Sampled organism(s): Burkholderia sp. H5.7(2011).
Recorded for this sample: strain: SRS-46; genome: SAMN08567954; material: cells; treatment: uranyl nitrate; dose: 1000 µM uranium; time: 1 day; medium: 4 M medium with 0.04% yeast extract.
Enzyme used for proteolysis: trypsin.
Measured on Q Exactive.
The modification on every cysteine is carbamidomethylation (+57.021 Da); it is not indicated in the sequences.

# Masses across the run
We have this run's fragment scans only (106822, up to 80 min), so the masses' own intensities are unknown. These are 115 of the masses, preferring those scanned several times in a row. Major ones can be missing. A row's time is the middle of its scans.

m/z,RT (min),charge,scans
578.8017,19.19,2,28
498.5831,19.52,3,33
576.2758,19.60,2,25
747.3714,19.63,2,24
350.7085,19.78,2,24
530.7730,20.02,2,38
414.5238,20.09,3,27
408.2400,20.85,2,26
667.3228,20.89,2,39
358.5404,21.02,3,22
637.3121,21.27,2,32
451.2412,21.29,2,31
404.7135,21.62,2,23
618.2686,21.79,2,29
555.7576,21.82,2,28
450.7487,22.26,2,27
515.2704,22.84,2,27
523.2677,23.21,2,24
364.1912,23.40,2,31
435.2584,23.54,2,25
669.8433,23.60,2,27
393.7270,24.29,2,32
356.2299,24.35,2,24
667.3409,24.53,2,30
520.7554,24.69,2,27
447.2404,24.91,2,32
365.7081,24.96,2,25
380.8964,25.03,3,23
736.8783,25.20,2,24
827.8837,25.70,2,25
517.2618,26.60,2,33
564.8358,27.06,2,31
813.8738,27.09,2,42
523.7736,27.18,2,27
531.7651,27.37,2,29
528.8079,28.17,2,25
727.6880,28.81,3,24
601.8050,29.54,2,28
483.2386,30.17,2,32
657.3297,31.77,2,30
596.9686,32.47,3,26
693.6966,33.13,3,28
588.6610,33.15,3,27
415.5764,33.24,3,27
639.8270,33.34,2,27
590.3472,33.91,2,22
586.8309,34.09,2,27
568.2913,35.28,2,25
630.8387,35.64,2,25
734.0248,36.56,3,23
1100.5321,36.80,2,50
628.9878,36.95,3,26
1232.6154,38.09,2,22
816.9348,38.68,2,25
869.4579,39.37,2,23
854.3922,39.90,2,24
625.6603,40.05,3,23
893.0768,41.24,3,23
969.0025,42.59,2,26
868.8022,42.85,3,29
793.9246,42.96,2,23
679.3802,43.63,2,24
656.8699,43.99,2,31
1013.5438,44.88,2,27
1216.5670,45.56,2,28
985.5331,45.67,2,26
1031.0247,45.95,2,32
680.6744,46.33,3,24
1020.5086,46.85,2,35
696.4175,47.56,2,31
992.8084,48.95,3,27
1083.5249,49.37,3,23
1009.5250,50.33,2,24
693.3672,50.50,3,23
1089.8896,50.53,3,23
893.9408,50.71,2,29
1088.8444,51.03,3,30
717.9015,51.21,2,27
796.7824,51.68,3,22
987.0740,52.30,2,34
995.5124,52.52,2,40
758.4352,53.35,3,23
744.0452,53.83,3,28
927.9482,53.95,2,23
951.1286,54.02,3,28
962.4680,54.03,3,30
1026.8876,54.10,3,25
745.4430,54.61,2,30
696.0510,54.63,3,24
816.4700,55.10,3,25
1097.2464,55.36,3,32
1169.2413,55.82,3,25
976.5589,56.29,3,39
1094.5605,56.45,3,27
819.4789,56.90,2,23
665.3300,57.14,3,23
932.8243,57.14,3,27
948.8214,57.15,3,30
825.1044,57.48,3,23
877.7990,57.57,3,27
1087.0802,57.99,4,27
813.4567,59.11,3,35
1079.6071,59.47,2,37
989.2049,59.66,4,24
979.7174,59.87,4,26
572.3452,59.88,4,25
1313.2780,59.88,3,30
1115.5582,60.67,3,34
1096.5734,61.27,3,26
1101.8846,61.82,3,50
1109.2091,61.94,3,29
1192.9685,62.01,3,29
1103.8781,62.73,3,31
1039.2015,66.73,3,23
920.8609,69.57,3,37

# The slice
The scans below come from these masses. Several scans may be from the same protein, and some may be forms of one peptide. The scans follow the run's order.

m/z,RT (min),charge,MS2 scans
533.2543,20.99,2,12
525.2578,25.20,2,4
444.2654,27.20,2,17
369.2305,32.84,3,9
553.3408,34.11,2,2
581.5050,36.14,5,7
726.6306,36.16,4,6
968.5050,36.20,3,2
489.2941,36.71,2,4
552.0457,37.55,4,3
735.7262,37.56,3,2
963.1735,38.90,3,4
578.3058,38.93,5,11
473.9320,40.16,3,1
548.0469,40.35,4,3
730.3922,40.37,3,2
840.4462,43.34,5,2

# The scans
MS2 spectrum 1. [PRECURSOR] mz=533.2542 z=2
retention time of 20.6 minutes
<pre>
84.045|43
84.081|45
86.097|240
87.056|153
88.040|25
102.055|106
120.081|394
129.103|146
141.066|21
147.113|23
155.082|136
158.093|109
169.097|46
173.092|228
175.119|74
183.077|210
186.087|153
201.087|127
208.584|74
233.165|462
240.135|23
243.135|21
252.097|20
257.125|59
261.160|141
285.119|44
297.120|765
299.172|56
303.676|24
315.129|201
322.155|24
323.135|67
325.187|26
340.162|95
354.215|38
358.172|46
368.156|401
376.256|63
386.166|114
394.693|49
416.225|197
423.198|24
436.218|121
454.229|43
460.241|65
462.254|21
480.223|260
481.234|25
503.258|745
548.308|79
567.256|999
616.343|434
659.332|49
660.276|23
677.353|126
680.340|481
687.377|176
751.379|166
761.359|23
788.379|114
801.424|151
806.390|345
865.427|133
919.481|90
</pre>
Peak identities: 84.045 imm(E-H2O); 86.097 imm(L/I); 87.056 imm(N); 102.055 a1; 158.093 y1-NH3; 173.092 a2; 175.119 y1; 183.077 b2-H2O; 186.087 int AN; 201.087 b2; 257.125 int ANA; 297.120 b3-H2O; 299.172 int NAL; 315.129 b3; 322.155 y2; 358.172 a4; 368.156 b4-H2O; 386.166 b4; 416.225 y4-CH4SO; 423.198 y3; 480.223 y4; 481.234 b5-H2O; 503.258 y5-CH4SO; 567.256 y5; 616.343 y6-CH4SO; 680.340 y6; 687.377 y7-CH4SO; 751.379 y7; 801.424 y8-CH4SO; 865.427 y8
Proposed peptides:
1. EANALSGTM(ox)R - 99%

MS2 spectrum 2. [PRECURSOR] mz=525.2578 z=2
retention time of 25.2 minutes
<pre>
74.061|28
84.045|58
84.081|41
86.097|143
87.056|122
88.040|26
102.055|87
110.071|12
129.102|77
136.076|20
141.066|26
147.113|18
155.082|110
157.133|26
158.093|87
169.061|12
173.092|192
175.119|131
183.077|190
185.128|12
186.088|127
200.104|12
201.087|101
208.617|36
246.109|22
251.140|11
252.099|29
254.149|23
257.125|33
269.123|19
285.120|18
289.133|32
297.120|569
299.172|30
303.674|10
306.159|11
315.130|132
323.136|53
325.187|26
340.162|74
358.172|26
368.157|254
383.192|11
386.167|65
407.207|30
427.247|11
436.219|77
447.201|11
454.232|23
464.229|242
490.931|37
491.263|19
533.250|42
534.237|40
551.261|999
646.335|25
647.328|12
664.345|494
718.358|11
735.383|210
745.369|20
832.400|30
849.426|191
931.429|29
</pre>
Against scan 1, this peptide measures about 15.99 Da lighter. Shared peaks include that scan's b2, b3, b4 and y1. Moved by the same mass: scan 1's y2 to 306.159, y3 to 407.207, y4 to 464.229, y5 to 551.261, y6 to 664.345.
Peak identities: 74.061 imm(T); 84.045 imm(E-H2O); 86.097 imm(L/I); 87.056 imm(N); 102.055 a1; 157.133 int AL-CO; 158.093 y1-NH3; 173.092 a2; 175.119 y1; 183.077 b2-H2O; 185.128 int AL; 186.088 int AN; 201.087 b2; 246.109 int SGT; 257.125 int ANA; 289.133 y2-NH3; 297.120 b3-H2O; 299.172 int NAL; 306.159 y2; 315.130 b3; 358.172 a4; 368.157 b4-H2O; 386.167 b4; 407.207 y3; 447.201 y4-NH3; 464.229 y4; 533.250 y5-H2O; 534.237 y5-NH3; 551.261 y5; 646.335 y6-H2O; 664.345 y6; 718.358 y7-NH3; 735.383 y7; 832.400 y8-NH3; 849.426 y8
Proposed peptides:
1. EANALSGTMR - 99%

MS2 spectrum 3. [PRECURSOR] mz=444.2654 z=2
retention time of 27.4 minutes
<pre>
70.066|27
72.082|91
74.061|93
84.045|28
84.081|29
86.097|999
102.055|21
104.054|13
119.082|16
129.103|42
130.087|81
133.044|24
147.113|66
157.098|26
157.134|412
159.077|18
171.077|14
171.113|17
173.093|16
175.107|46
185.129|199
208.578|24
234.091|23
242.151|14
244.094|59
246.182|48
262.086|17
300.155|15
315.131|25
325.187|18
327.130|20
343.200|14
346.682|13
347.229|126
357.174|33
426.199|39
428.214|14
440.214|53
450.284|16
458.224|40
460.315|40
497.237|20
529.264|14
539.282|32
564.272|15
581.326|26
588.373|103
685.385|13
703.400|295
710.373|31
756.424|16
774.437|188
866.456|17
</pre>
Peak identities: 72.082 imm(V); 74.061 imm(T); 84.081 imm(K-NH3); 86.097 imm(L/I); 129.103 y1-H2O; 130.087 y1-NH3; 147.113 y1; 157.134 a2; 185.129 b2; 242.151 int GAI; 244.094 int ADG; 246.182 y2; 300.155 b3; 315.131 int ADGA; 343.200 y7-H2O++; 347.229 y3; 357.174 b4; 428.214 b5; 460.315 y4; 588.373 y6; 685.385 y7-H2O; 703.400 y7; 756.424 y8-H2O; 774.437 y8
Proposed peptides:
1. LADGAITVK - 99%

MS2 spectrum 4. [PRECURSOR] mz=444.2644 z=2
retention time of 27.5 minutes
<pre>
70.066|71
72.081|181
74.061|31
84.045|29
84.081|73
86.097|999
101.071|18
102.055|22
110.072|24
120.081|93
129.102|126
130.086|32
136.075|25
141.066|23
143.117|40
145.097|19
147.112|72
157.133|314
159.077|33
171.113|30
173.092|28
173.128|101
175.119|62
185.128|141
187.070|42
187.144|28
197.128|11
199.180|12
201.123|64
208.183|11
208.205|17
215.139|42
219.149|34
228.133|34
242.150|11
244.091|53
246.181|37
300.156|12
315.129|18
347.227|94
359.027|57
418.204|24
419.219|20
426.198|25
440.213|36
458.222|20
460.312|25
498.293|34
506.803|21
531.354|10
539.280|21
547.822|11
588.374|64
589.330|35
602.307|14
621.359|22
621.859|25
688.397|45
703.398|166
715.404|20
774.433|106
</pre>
Same precursor as scan 3 and at about the same time. Shared peaks include scan 3's b3, y1, y2, y3, y4, y6, y7 and y8.
Peak identities: 72.081 imm(V); 74.061 imm(T); 84.081 imm(K-NH3); 86.097 imm(L/I); 129.102 y1-H2O; 130.086 y1-NH3; 147.112 y1; 157.133 a2; 159.077 int AD-CO; 173.128 int TV-CO; 185.128 b2; 187.070 int AD; 187.144 int IT-CO; 197.128 int IT-H2O; 201.123 int TV; 215.139 int IT; 242.150 int GAI; 244.091 int ADG; 246.181 y2; 300.156 b3; 315.129 int ADGA; 347.227 y3; 460.312 y4; 531.354 y5; 588.374 y6; 703.398 y7; 774.433 y8
Proposed peptides:
1. LADGAITVK - 99%

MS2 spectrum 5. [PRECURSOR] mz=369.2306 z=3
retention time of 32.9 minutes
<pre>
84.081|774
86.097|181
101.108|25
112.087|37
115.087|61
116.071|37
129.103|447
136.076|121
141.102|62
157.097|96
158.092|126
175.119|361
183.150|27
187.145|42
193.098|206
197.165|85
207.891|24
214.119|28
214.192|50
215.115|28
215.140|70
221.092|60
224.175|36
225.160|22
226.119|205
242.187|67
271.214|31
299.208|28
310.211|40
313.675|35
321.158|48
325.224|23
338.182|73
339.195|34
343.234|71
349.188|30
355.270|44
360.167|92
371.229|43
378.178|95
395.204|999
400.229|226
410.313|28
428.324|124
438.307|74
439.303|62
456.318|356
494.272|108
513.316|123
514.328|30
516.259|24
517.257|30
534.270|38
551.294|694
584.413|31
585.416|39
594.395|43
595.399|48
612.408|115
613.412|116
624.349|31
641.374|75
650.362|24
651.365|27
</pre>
Peak identities: 84.081 imm(K-NH3); 86.097 imm(L/I); 101.108 a1; 112.087 imm(R-NH3); 129.103 int VG-CO; 136.076 imm(Y); 157.097 int VG; 158.092 y1-NH3; 175.119 y1; 187.145 int LT-CO; 193.098 int GY-CO; 214.119 int GVG; 214.192 a2; 215.140 int LT; 221.092 int GY; 224.175 b2-H2O; 225.160 b2-NH3; 242.187 b2; 321.158 y2-NH3; 325.224 b3-H2O; 338.182 y2; 343.234 b3; 371.229 int TLVG; 378.178 y3-NH3; 395.204 y3; 428.324 a4; 438.307 b4-H2O; 456.318 b4; 494.272 y4; 534.270 y5-NH3; 551.294 y5; 584.413 a6; 594.395 b6-H2O; 612.408 b6; 650.362 y6
Proposed peptides:
1. KLTLVGVGYR - 99%

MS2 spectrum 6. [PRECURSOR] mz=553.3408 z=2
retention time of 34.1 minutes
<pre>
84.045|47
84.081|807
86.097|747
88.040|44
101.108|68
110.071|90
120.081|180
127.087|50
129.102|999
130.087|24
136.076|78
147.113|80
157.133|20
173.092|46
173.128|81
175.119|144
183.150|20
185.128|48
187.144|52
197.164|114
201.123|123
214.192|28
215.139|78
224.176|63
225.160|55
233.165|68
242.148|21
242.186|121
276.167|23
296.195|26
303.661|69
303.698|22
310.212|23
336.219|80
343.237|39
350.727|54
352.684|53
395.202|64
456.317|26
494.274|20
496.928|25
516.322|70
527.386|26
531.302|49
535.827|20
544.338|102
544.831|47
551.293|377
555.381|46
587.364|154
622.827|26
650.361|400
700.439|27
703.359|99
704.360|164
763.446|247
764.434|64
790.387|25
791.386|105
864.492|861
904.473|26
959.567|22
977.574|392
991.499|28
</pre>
Same neutral mass as scan 5, at another charge. Shared peaks include that scan's b2, b3, b4, y1, y3, y4, y5 and y6.
Peak identities: 84.081 imm(K-NH3); 86.097 imm(L/I); 101.108 a1; 136.076 imm(Y); 175.119 y1; 187.144 int LT-CO; 214.192 a2; 215.139 int LT; 224.176 b2-H2O; 225.160 b2-NH3; 242.186 b2; 343.237 b3; 395.202 y3; 456.317 b4; 494.274 y4; 544.338 prec-H2O++; 544.831 prec-NH3++; 551.293 y5; 555.381 b5; 650.361 y6; 763.446 y7; 864.492 y8; 959.567 y9-H2O; 977.574 y9
Proposed peptides:
1. KLTLVGVGYR - 99%

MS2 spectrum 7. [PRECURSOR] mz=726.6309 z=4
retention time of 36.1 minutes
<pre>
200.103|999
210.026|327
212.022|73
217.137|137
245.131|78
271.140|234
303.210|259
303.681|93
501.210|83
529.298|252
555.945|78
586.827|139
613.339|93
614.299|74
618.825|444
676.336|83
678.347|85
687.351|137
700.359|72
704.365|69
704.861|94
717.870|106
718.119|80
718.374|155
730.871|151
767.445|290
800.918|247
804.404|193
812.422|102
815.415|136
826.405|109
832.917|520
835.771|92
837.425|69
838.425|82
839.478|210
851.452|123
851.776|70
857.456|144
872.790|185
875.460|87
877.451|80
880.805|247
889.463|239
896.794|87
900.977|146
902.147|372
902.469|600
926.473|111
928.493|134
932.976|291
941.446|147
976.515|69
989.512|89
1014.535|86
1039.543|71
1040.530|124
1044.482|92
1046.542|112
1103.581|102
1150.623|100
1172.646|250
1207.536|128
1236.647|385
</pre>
Peak identities: 200.103 b2; 271.140 b3; 529.298 y5; 586.827 y11-CH4SO++; 618.825 y11++; 676.336 y6; 678.347 y12-H2O++; 687.351 y12++; 730.871 y13++; 800.918 y15-CH4SO++; 804.404 y7; 812.422 b8; 832.917 y15++; 835.771 y23+++; 857.456 y16-CH4SO++; 877.451 y8-CH4SO; 889.463 y16++; 900.977 y17-CH4SO++; 902.147 y25+++; 926.473 b9; 932.976 y17++; 941.446 y8; 989.512 y18++; 1014.535 y19-CH4SO++; 1039.543 b10; 1040.530 y9; 1046.542 y19++; 1172.646 y11-CH4SO; 1236.647 y11
Proposed peptides:
1. AQAQGDKLNLSLGFSHPVVHQM(ox)PEGVK - 99%

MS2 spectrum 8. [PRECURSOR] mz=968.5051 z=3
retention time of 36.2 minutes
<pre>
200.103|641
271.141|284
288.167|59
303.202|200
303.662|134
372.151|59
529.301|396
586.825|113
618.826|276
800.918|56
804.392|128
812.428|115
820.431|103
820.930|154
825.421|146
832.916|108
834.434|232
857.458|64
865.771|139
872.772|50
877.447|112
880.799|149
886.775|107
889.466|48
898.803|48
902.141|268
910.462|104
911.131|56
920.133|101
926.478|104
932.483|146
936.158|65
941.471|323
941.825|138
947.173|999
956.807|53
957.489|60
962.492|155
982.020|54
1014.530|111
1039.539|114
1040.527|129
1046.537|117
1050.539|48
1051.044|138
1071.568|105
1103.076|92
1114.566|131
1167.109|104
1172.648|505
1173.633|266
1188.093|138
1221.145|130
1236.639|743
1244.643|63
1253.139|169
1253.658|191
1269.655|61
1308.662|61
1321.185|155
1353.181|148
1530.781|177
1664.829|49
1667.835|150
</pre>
Same neutral mass as scan 7, at another charge and at about the same time. Recurring here: that scan's y5, y7, y9, y11, y11++, y15++, y16++ and y19++.
Peak identities: 200.103 b2; 271.141 b3; 303.202 y3; 372.151 int AQGD; 529.301 y5; 586.825 y11-CH4SO++; 618.826 y11++; 800.918 y15-CH4SO++; 804.392 y7; 812.428 b8; 825.421 b16-H2O++; 832.916 y15++; 834.434 b16++; 857.458 y16-CH4SO++; 877.447 y8-CH4SO; 889.466 y16++; 926.478 b9; 932.483 b18++; 962.492 prec-H2O+++; 982.020 b19++; 1014.530 y19-CH4SO++; 1039.539 b10; 1040.527 y9; 1046.537 y19++; 1050.539 b20++; 1103.076 y20++; 1114.566 b21++; 1167.109 y21++; 1172.648 y11-CH4SO; 1188.093 b22++; 1221.145 y23-CH4SO++; 1236.639 y11; 1244.643 y23-NH3++; 1253.139 y23++; 1308.662 y24-NH3++; 1530.781 b15; 1664.829 y15; 1667.835 b16
Proposed peptides:
1. AQAQGDKLNLSLGFSHPVVHQM(ox)PEGVK - 99%

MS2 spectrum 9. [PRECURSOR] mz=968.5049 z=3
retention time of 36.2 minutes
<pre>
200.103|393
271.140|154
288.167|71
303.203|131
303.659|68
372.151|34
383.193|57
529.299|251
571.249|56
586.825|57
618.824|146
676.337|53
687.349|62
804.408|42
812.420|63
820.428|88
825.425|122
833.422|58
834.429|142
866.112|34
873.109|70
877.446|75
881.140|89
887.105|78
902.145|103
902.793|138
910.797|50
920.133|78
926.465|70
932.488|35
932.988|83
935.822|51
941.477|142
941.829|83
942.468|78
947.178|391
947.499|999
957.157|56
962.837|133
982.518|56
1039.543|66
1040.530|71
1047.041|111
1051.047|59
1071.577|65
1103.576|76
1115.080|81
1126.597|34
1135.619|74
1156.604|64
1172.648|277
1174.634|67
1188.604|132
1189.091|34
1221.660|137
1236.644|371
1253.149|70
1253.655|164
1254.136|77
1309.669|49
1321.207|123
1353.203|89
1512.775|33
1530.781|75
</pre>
Same precursor as scan 8 and at about the same time. The peaks in common include that scan's b18++, y3, y5, y7, y9, y11, y11++ and y23++.
Peak identities: 200.103 b2; 271.140 b3; 303.203 y3; 372.151 int AQGD; 383.193 int PEGV; 529.299 y5; 571.249 b6; 586.825 y11-CH4SO++; 618.824 y11++; 676.337 y6; 687.349 y12++; 804.408 y7; 812.420 b8; 825.425 b16-H2O++; 834.429 b16++; 926.465 b9; 932.488 b18++; 932.988 y17++; 962.837 prec-NH3+++; 1039.543 b10; 1040.530 y9; 1126.597 b11; 1172.648 y11-CH4SO; 1221.660 b12-H2O; 1236.644 y11; 1253.149 y23++; 1253.655 y23++ isotope; 1512.775 b15-H2O; 1530.781 b15
Proposed peptides:
1. AQAQGDKLNLSLGFSHPVVHQM(ox)PEGVK - 99%

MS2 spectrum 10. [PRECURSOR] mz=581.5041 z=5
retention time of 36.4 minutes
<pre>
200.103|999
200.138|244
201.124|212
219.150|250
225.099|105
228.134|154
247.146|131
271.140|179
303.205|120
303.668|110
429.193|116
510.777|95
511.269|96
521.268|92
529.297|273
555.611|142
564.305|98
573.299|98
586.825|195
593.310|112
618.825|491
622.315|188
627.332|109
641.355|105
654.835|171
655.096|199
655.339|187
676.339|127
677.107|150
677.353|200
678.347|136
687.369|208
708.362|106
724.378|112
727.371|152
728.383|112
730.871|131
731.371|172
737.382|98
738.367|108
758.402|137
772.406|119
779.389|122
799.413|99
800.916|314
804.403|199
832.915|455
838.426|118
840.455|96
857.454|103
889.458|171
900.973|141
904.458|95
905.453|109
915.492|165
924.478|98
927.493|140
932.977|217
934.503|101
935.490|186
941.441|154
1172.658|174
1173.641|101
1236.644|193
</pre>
The same neutral mass as scan 9, at another charge and at about the same time. The peaks in common include scan 9's b3, y3, y5, y6, y7, y11, y11++ and y17++.
Peak identities: 200.103 b2; 200.138 int LN-CO; 201.124 int LS; 225.099 int SH; 228.134 int LN; 271.140 b3; 303.205 y3; 429.193 int GFSH; 511.269 b10-H2O++; 529.297 y5; 555.611 y15+++; 586.825 y11-CH4SO++; 593.310 y16+++; 618.825 y11++; 622.315 y17+++; 676.339 y6; 678.347 y12-H2O++; 730.871 y13++; 731.371 y13++ isotope; 800.916 y15-CH4SO++; 804.403 y7; 832.915 y15++; 857.454 y16-CH4SO++; 889.458 y16++; 900.973 y17-CH4SO++; 924.478 y17-NH3++; 932.977 y17++; 941.441 y8; 1236.644 y11
Proposed peptides:
1. AQAQGDKLNLSLGFSHPVVHQM(ox)PEGVK - 90%

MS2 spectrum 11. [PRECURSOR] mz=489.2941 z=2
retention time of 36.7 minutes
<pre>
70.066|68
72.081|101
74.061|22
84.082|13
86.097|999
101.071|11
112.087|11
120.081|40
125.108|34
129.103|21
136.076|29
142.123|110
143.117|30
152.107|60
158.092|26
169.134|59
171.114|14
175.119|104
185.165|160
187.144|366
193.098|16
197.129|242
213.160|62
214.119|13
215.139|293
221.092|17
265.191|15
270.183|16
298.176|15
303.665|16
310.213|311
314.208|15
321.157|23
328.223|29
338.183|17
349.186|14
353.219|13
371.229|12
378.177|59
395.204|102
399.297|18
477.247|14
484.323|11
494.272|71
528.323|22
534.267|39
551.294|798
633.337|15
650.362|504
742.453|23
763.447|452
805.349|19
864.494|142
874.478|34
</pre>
Against scan 6, the neutral mass is about 128.09 Da lighter. The peaks in common include scan 6's y1, y3, y4, y5, y6, y7 and y8. Moved by the same mass: scan 6's b3 to 215.139 (b2 here), b4 to 328.223 (b3 here).
Peak identities: 72.081 imm(V); 74.061 imm(T); 86.097 imm(L/I); 112.087 imm(R-NH3); 136.076 imm(Y); 158.092 y1-NH3; 175.119 y1; 185.165 int LV-CO; 187.144 a2; 193.098 int GY-CO; 197.129 b2-H2O; 213.160 int LV; 214.119 int GVG; 215.139 b2; 221.092 int GY; 270.183 int LVG; 310.213 b3-H2O; 314.208 int TLV; 321.157 y2-NH3; 328.223 b3; 338.183 y2; 371.229 int TLVG; 378.177 y3-NH3; 395.204 y3; 477.247 y4-NH3; 494.272 y4; 534.267 y5-NH3; 551.294 y5; 633.337 y6-NH3; 650.362 y6; 763.447 y7; 864.494 y8
Proposed peptides:
1. LTLVGVGYR - 99%

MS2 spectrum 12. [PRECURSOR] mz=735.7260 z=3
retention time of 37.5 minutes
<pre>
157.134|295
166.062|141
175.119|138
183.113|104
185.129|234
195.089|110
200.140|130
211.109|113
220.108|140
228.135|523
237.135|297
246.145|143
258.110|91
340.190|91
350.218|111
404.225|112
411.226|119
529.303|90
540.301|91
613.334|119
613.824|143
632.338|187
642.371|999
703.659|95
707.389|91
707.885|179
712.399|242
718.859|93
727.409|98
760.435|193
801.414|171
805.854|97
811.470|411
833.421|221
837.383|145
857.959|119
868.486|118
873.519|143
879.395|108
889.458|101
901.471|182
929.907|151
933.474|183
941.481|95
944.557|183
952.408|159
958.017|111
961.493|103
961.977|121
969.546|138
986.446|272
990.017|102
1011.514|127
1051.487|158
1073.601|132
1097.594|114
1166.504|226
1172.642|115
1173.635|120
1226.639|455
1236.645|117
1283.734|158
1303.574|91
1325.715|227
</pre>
Against scan 10, the neutral mass is about 698.33 Da lighter. Recurring here: that scan's y5, y11 and y16++.
Peak identities: 200.140 a2; 211.109 b2-NH3; 228.135 b2; 411.226 b4-NH3; 529.303 y5; 727.409 b7-H2O; 889.458 y16++; 1172.642 y11-CH4SO; 1236.645 y11
Proposed peptides:
1. LNLSLGFSHPVVHQM(ox)PEGVK - 60%

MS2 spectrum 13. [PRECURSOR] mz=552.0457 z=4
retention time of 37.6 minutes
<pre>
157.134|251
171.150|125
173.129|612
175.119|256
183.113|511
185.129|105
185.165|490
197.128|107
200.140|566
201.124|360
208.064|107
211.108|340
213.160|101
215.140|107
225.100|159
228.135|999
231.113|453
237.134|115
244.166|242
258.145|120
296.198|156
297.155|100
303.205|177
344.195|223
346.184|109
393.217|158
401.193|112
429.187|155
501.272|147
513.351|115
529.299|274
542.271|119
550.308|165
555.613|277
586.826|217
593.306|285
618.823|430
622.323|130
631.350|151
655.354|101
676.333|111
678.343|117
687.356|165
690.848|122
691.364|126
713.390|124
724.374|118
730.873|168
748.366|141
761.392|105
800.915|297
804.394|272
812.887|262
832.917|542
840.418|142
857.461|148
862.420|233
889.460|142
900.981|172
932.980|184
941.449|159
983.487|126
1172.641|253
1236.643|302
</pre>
Compared with scan 10, the neutral mass is about 698.33 Da lighter. Shared peaks include that scan's y11++, y13++, y15++, y15+++, y16++, y16+++, y17++ and y17+++.
Peak identities: 200.140 a2; 211.108 b2-NH3; 228.135 b2; 258.145 int SLG; 296.198 int PVV; 303.205 y3; 429.187 int GFSH; 529.299 y5; 555.613 y15+++; 586.826 y11-CH4SO++; 593.306 y16+++; 618.823 y11++; 622.323 y17+++; 655.354 y12-CH4SO++; 676.333 y6; 678.343 y12-H2O++; 687.356 y12++; 730.873 y13++; 800.915 y15-CH4SO++; 804.394 y7; 832.917 y15++; 857.461 y16-CH4SO++; 889.460 y16++; 900.981 y17-CH4SO++; 932.980 y17++; 941.449 y8; 1172.641 y11-CH4SO; 1236.643 y11
Proposed peptides:
1. LNLSLGFSHPVVHQM(ox)PEGVK - 99%

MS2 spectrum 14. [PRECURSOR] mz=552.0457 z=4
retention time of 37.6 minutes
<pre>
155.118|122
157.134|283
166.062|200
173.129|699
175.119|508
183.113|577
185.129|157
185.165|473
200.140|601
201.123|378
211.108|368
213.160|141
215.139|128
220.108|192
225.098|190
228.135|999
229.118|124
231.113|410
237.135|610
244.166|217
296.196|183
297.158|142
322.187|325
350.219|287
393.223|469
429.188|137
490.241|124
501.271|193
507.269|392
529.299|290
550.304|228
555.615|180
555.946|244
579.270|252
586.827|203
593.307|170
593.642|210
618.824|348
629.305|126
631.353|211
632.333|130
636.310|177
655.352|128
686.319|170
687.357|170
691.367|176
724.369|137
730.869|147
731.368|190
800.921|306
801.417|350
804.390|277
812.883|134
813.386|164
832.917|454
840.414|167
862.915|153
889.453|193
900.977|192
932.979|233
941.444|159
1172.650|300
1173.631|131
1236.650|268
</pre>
The same precursor as scan 13 and at about the same time. The peaks in common include that scan's y11++, y12++, y13++, y15++, y15+++, y16++, y16+++ and y17++.
Peak identities: 200.140 a2; 211.108 b2-NH3; 228.135 b2; 296.196 int PVV; 429.188 int GFSH; 529.299 y5; 555.615 y15+++; 555.946 y15+++ isotope; 586.827 y11-CH4SO++; 593.307 y16+++; 593.642 y16+++ isotope; 618.824 y11++; 655.352 y12-CH4SO++; 687.357 y12++; 730.869 y13++; 731.368 y13++ isotope; 800.921 y15-CH4SO++; 801.417 y15-CH4SO++ isotope; 804.390 y7; 832.917 y15++; 889.453 y16++; 900.977 y17-CH4SO++; 932.979 y17++; 941.444 y8; 1172.650 y11-CH4SO; 1236.650 y11
Proposed peptides:
1. LNLSLGFSHPVVHQM(ox)PEGVK - 99%

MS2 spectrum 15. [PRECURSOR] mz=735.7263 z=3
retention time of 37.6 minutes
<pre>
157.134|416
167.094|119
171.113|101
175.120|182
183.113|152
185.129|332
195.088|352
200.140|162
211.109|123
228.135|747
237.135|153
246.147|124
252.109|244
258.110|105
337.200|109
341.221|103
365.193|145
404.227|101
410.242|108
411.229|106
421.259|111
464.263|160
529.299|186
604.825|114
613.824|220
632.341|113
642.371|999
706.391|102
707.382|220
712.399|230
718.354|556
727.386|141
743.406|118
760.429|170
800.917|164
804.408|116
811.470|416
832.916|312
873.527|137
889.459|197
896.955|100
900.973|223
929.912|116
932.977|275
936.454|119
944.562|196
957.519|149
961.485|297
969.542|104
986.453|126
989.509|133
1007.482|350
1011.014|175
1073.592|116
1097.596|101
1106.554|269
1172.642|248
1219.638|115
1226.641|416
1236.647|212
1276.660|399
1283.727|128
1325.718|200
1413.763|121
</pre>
The same neutral mass as scan 13, in a different charge state and at about the same time. Shared peaks include that scan's b2, y5, y11, y15++, y16++ and y17++.
Peak identities: 200.140 a2; 211.109 b2-NH3; 228.135 b2; 341.221 b3; 410.242 b4-H2O; 411.229 b4-NH3; 529.299 y5; 800.917 y15-CH4SO++; 804.408 y14++; 832.916 y15++; 889.459 y16++; 900.973 y17-CH4SO++; 932.977 y17++; 957.519 y18-CH4SO++; 989.509 y18++; 1172.642 y11-CH4SO; 1236.647 y11
Proposed peptides:
1. LNLSLGFSHPVVHQM(ox)PEGVK - 90%
Apparently also in the isolation window: GHGLVADDAVDFVR (2+, m/z 735.87): 175.120 y1; 195.088 b2; 252.109 b3; 365.193 b4; 421.259 y3; 464.263 b5; 706.391 y6; 1007.482 y9; 1106.554 y10; 1219.638 y11; 1276.660 y12

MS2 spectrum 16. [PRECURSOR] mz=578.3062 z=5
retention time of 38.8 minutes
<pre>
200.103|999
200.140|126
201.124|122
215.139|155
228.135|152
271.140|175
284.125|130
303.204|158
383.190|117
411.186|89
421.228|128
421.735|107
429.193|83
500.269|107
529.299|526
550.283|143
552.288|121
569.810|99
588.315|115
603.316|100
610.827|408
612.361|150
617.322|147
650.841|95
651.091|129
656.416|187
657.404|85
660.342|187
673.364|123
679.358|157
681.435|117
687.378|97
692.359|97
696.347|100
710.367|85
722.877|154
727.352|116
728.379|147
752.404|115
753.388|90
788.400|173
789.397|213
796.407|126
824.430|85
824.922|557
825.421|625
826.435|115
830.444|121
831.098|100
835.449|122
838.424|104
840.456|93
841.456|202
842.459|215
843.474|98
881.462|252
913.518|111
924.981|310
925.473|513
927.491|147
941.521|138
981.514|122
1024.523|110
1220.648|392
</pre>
Relative to scan 10, the neutral mass is about 15.99 Da lighter. Shared peaks include scan 10's b2, b3, y3 and y5. Shifted by that mass, divided by the ion's charge: that scan's y6 to 660.342, y7 to 788.400, y11 to 1220.648, y11++ to 610.827, y13++ to 722.877.
Peak identities: 200.103 b2; 200.140 int LN-CO; 201.124 int LS; 228.135 int LN; 271.140 b3; 284.125 int PEG; 303.204 y3; 383.190 int PEGV; 429.193 int GFSH; 529.299 y5; 550.283 y15+++; 610.827 y11++; 660.342 y6; 679.358 y12++; 692.359 int PVVHQM; 722.877 y13++; 788.400 y7; 796.407 y14++; 824.922 y15++; 825.421 b16-H2O++; 830.444 y23+++; 881.462 y16++; 924.981 y17++; 981.514 y18++; 1024.523 y9; 1220.648 y11
Proposed peptides:
1. AQAQGDKLNLSLGFSHPVVHQMPEGVK - 99%

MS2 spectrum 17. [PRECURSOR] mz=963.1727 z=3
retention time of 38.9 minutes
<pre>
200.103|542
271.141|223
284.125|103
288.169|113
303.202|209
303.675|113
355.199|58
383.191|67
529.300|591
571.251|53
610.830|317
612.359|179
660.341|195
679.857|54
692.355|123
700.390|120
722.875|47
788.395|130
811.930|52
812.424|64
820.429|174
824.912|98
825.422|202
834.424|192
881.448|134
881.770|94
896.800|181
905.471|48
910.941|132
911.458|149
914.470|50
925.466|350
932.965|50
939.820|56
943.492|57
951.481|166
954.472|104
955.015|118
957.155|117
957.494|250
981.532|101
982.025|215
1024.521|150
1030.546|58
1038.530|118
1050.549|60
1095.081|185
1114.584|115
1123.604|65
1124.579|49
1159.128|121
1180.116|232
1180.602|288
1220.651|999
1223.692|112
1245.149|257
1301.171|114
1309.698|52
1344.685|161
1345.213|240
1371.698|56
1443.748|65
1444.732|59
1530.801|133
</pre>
The same neutral mass as scan 16, in a different charge state and at about the same time. The peaks in common include that scan's y7, y9, y11, y11++, y13++, y15++, y16++ and y18++.
Peak identities: 200.103 b2; 271.141 b3; 284.125 int PEG; 303.202 y3; 383.191 int PEGV; 529.300 y5; 571.251 b6; 610.830 y11++; 660.341 y6; 692.355 int PVVHQM; 722.875 y13++; 788.395 y7; 812.424 b8; 824.912 y15++; 825.422 b16-H2O++; 834.424 b16++; 881.448 y16++; 896.800 y25+++; 925.466 y8; 957.155 prec-H2O+++; 957.494 prec-NH3+++; 981.532 y18++; 982.025 b19++; 1024.521 y9; 1038.530 y19++; 1050.549 b20++; 1095.081 y20++; 1114.584 b21++; 1123.604 y10; 1159.128 y21++; 1180.116 b22++; 1220.651 y11; 1245.149 y23++; 1344.685 y25++; 1443.748 b14; 1444.732 y13; 1530.801 b15
Proposed peptides:
1. AQAQGDKLNLSLGFSHPVVHQMPEGVK - 99%

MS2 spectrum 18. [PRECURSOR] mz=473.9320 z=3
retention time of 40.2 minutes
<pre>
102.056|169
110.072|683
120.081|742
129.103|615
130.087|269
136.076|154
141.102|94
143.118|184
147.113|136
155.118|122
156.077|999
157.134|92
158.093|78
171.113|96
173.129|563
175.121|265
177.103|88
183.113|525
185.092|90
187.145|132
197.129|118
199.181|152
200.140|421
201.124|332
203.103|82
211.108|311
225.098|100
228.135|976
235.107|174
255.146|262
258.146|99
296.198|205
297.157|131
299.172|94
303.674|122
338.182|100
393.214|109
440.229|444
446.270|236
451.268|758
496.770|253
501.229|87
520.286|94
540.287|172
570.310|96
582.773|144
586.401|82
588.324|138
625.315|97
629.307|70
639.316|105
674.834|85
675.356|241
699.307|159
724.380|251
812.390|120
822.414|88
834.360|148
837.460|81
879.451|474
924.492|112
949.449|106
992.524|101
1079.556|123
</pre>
Compared with scan 13, this peptide measures about 785.38 Da lighter. Shared peaks include scan 13's b2. Moved by the same mass, divided by the ion's charge: that scan's y11 to 451.268 (y4 here), y13++ to 338.182 (y6++ here), y15++ to 440.229 (y8++ here), y16++ to 496.770 (y9++ here), y17++ to 540.287 (y10++ here).
Peak identities: 110.072 imm(H); 120.081 imm(F); 143.118 int LG-CO; 156.077 y1; 171.113 int LG; 173.129 int LS-CO; 183.113 int LS-H2O; 197.129 int PV; 200.140 a2; 201.124 int LS; 211.108 b2-NH3; 225.098 int SH; 228.135 b2; 235.107 int FS; 255.146 y2; 258.146 int SLG; 296.198 int PVV; 338.182 y6++; 440.229 y8++; 451.268 y4; 496.770 y9++; 540.287 y10++; 588.324 y5; 675.356 y6; 822.414 y7; 879.451 y8; 992.524 y9; 1079.556 y10
Proposed peptides:
1. LNLSLGFSHPVVH - 99%

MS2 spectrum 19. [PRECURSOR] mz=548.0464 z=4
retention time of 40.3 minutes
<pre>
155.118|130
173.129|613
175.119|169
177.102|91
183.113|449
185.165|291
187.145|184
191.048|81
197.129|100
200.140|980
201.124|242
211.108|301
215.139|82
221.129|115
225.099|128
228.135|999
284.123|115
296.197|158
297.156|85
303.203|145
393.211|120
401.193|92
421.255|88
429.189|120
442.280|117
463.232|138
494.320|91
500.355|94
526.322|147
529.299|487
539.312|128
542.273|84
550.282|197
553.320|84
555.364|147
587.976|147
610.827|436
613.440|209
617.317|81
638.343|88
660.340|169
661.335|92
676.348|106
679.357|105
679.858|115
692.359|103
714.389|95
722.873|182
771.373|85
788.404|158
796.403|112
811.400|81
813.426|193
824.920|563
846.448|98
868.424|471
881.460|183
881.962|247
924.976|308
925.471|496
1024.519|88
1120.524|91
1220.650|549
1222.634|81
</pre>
Relative to scan 13, the neutral mass is about 16.00 Da lighter. The peaks in common include that scan's b2, y3 and y5. Moved by the same mass, divided by the ion's charge: scan 13's y6 to 660.340, y7 to 788.404, y11 to 1220.650, y11++ to 610.827, y12++ to 679.357.
Peak identities: 173.129 int LS-CO; 183.113 int LS-H2O; 197.129 int PV; 200.140 a2; 201.124 int LS; 211.108 b2-NH3; 225.099 int SH; 228.135 b2; 284.123 int PEG; 296.197 int PVV; 303.203 y3; 429.189 int GFSH; 463.232 y8++; 529.299 y5; 550.282 y15+++; 587.976 y16+++; 610.827 y11++; 660.340 y6; 679.357 y12++; 679.858 y12++ isotope; 692.359 int PVVHQM; 722.873 y13++; 771.373 y7-NH3; 788.404 y7; 796.403 y14++; 824.920 y15++; 881.460 y16++; 881.962 y16++ isotope; 924.976 y17++; 925.471 y17++ isotope; 1024.519 y9; 1220.650 y11
Proposed peptides:
1. LNLSLGFSHPVVHQMPEGVK - 99%

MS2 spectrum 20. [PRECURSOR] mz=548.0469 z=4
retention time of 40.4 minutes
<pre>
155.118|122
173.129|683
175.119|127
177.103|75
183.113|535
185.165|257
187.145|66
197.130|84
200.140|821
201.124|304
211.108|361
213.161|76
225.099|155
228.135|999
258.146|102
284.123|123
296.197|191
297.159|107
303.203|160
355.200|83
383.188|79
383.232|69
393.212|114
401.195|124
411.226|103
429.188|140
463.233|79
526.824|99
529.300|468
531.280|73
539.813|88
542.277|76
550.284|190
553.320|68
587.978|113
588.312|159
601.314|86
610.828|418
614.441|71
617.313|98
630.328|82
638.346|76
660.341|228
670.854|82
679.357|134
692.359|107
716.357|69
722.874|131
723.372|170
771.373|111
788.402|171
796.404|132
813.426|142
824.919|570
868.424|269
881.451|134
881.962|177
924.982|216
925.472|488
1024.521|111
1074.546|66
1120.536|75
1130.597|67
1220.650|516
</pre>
Same precursor as scan 19 and at about the same time. Recurring here: that scan's y11++, y12++, y13++, y14++, y15++, y15+++, y16+++ and y17++.
Peak identities: 173.129 int LS-CO; 183.113 int LS-H2O; 197.130 int PV; 200.140 a2; 201.124 int LS; 211.108 b2-NH3; 225.099 int SH; 228.135 b2; 258.146 int SLG; 284.123 int PEG; 296.197 int PVV; 303.203 y3; 411.226 b4-NH3; 429.188 int GFSH; 463.233 y8++; 529.300 y5; 531.280 y14+++; 550.284 y15+++; 587.978 y16+++; 588.312 y16+++ isotope; 610.828 y11++; 660.341 y6; 679.357 y12++; 692.359 int PVVHQM; 722.874 y13++; 723.372 y13++ isotope; 771.373 y7-NH3; 788.402 y7; 796.404 y14++; 824.919 y15++; 924.982 y17++; 1024.521 y9; 1220.650 y11
Proposed peptides:
1. LNLSLGFSHPVVHQMPEGVK - 99%

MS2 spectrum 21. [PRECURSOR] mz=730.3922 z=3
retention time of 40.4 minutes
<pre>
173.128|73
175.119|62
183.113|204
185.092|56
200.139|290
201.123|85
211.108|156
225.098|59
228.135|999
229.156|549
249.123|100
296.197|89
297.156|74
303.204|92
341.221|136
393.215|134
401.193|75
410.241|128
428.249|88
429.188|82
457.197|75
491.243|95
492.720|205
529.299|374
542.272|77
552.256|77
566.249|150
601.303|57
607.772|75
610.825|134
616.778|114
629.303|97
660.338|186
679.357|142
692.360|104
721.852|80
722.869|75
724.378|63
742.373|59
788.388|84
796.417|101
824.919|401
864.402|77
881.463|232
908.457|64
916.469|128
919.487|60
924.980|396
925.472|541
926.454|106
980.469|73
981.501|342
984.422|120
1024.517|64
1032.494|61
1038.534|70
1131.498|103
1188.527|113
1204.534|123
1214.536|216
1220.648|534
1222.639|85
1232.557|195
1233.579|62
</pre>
The same neutral mass as scan 19, in a different charge state and at about the same time. Shared peaks include that scan's y11, y11++, y12++, y13++, y14++, y15++, y16++ and y17++.
Peak identities: 173.128 int LS-CO; 183.113 int LS-H2O; 200.139 a2; 201.123 int LS; 211.108 b2-NH3; 225.098 int SH; 228.135 b2; 229.156 y2-NH3; 296.197 int PVV; 303.204 y3; 341.221 b3; 410.241 b4-H2O; 428.249 b4; 429.188 int GFSH; 529.299 y5; 610.825 y11++; 660.338 y6; 679.357 y12++; 692.360 int PVVHQM; 722.869 y13++; 724.378 prec-H2O+++; 788.388 y7; 796.417 y14++; 824.919 y15++; 881.463 y16++; 916.469 y17-NH3++; 924.980 y17++; 925.472 y8; 981.501 y18++; 1024.517 y9; 1038.534 y19++; 1220.648 y11
Proposed peptides:
1. LNLSLGFSHPVVHQMPEGVK - 99%

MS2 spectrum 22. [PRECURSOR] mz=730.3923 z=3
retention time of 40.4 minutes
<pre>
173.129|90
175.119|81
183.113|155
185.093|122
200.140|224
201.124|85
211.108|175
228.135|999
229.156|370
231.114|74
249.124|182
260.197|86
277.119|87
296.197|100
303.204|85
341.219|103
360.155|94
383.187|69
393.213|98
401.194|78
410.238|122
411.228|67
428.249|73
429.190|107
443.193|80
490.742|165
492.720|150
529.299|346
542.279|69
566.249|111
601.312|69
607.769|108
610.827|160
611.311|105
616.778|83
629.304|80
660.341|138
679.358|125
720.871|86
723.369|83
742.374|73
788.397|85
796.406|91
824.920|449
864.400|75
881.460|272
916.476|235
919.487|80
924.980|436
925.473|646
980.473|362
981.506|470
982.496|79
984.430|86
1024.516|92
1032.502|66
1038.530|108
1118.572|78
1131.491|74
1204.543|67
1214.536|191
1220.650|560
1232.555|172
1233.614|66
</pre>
The same precursor as scan 21 and at about the same time. The peaks in common include that scan's y11, y11++, y12++, y14++, y15++, y16++, y17++ and y19++.
Peak identities: 173.129 int LS-CO; 183.113 int LS-H2O; 200.140 a2; 201.124 int LS; 211.108 b2-NH3; 228.135 b2; 229.156 y2-NH3; 296.197 int PVV; 303.204 y3; 341.219 b3; 410.238 b4-H2O; 411.228 b4-NH3; 428.249 b4; 429.190 int GFSH; 529.299 y5; 610.827 y11++; 660.341 y6; 679.358 y12++; 788.397 y7; 796.406 y14++; 824.920 y15++; 881.460 y16++; 924.980 y17++; 925.473 y17++ isotope; 1038.530 y19++; 1220.650 y11
Proposed peptides:
1. LNLSLGFSHPVVHQMPEGVK - 99%

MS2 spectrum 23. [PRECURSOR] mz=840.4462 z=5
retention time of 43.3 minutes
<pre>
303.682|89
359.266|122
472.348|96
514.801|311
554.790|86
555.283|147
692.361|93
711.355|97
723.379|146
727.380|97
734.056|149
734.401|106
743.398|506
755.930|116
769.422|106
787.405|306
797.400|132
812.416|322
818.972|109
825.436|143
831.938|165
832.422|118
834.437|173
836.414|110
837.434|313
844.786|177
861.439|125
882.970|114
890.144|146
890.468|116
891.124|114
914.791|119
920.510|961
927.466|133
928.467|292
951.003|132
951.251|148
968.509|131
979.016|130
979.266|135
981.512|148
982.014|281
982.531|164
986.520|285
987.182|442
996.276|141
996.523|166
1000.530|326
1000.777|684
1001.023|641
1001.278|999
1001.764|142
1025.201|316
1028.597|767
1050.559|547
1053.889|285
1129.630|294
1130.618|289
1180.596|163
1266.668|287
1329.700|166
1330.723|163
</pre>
Against scan 17, this peptide measures about 1310.70 Da heavier. Recurring here: that scan's b8, b16++, b19++ and b20++.
Peak identities: 359.266 y3; 472.348 y4; 514.801 y9++; 554.790 b11-H2O++; 555.283 b11-NH3++; 743.398 b21+++; 812.416 b8; 825.436 b16-H2O++; 834.437 b16++; 882.970 b17++; 890.144 y24+++; 920.510 y17++; 982.014 b19++; 987.182 y27+++; 1028.597 y9; 1050.559 b20++; 1053.889 y29+++; 1129.630 y10; 1329.700 y12
Proposed peptides:
1. AQAQGDKLNLSLGFSHPVVHQMPEGVKAETPTQTEIVIK - 90%

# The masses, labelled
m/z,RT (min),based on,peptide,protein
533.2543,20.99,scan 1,EANALSGTM(ox)R,rplF
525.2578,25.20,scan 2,EANALSGTMR,rplF
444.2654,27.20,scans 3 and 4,LADGAITVK,rplF
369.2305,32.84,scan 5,KLTLVGVGYR,rplF
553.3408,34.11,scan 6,KLTLVGVGYR,rplF
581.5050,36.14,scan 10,AQAQGDKLNLSLGFSHPVVHQM(ox)PEGVK,rplF
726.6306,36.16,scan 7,AQAQGDKLNLSLGFSHPVVHQM(ox)PEGVK,rplF
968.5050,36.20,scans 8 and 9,AQAQGDKLNLSLGFSHPVVHQM(ox)PEGVK,rplF
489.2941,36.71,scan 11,LTLVGVGYR,rplF
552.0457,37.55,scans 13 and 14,LNLSLGFSHPVVHQM(ox)PEGVK,rplF
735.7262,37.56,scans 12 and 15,LNLSLGFSHPVVHQM(ox)PEGVK,rplF
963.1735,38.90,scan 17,AQAQGDKLNLSLGFSHPVVHQMPEGVK,rplF
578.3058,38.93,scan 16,AQAQGDKLNLSLGFSHPVVHQMPEGVK,rplF
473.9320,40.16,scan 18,LNLSLGFSHPVVH,rplF
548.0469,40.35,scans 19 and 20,LNLSLGFSHPVVHQMPEGVK,rplF
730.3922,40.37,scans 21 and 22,LNLSLGFSHPVVHQMPEGVK,rplF
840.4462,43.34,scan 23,AQAQGDKLNLSLGFSHPVVHQMPEGVKAETPTQTEIVIK,rplF

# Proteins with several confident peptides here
- Scans 1, 2, 3, 4, 5, 6, 7, 8, 9, 10, 11, 13, 14, 15, 16, 17, 18, 19, 20, 21, 22 and 23: 8 peptides of Large ribosomal subunit protein uL6 (rplF, A0A102WYP2, Burkholderia ubonensis). These scans cover residues 18-26, 59-68 and 85-133 of its 176 residues. Scan 12 may belong here too.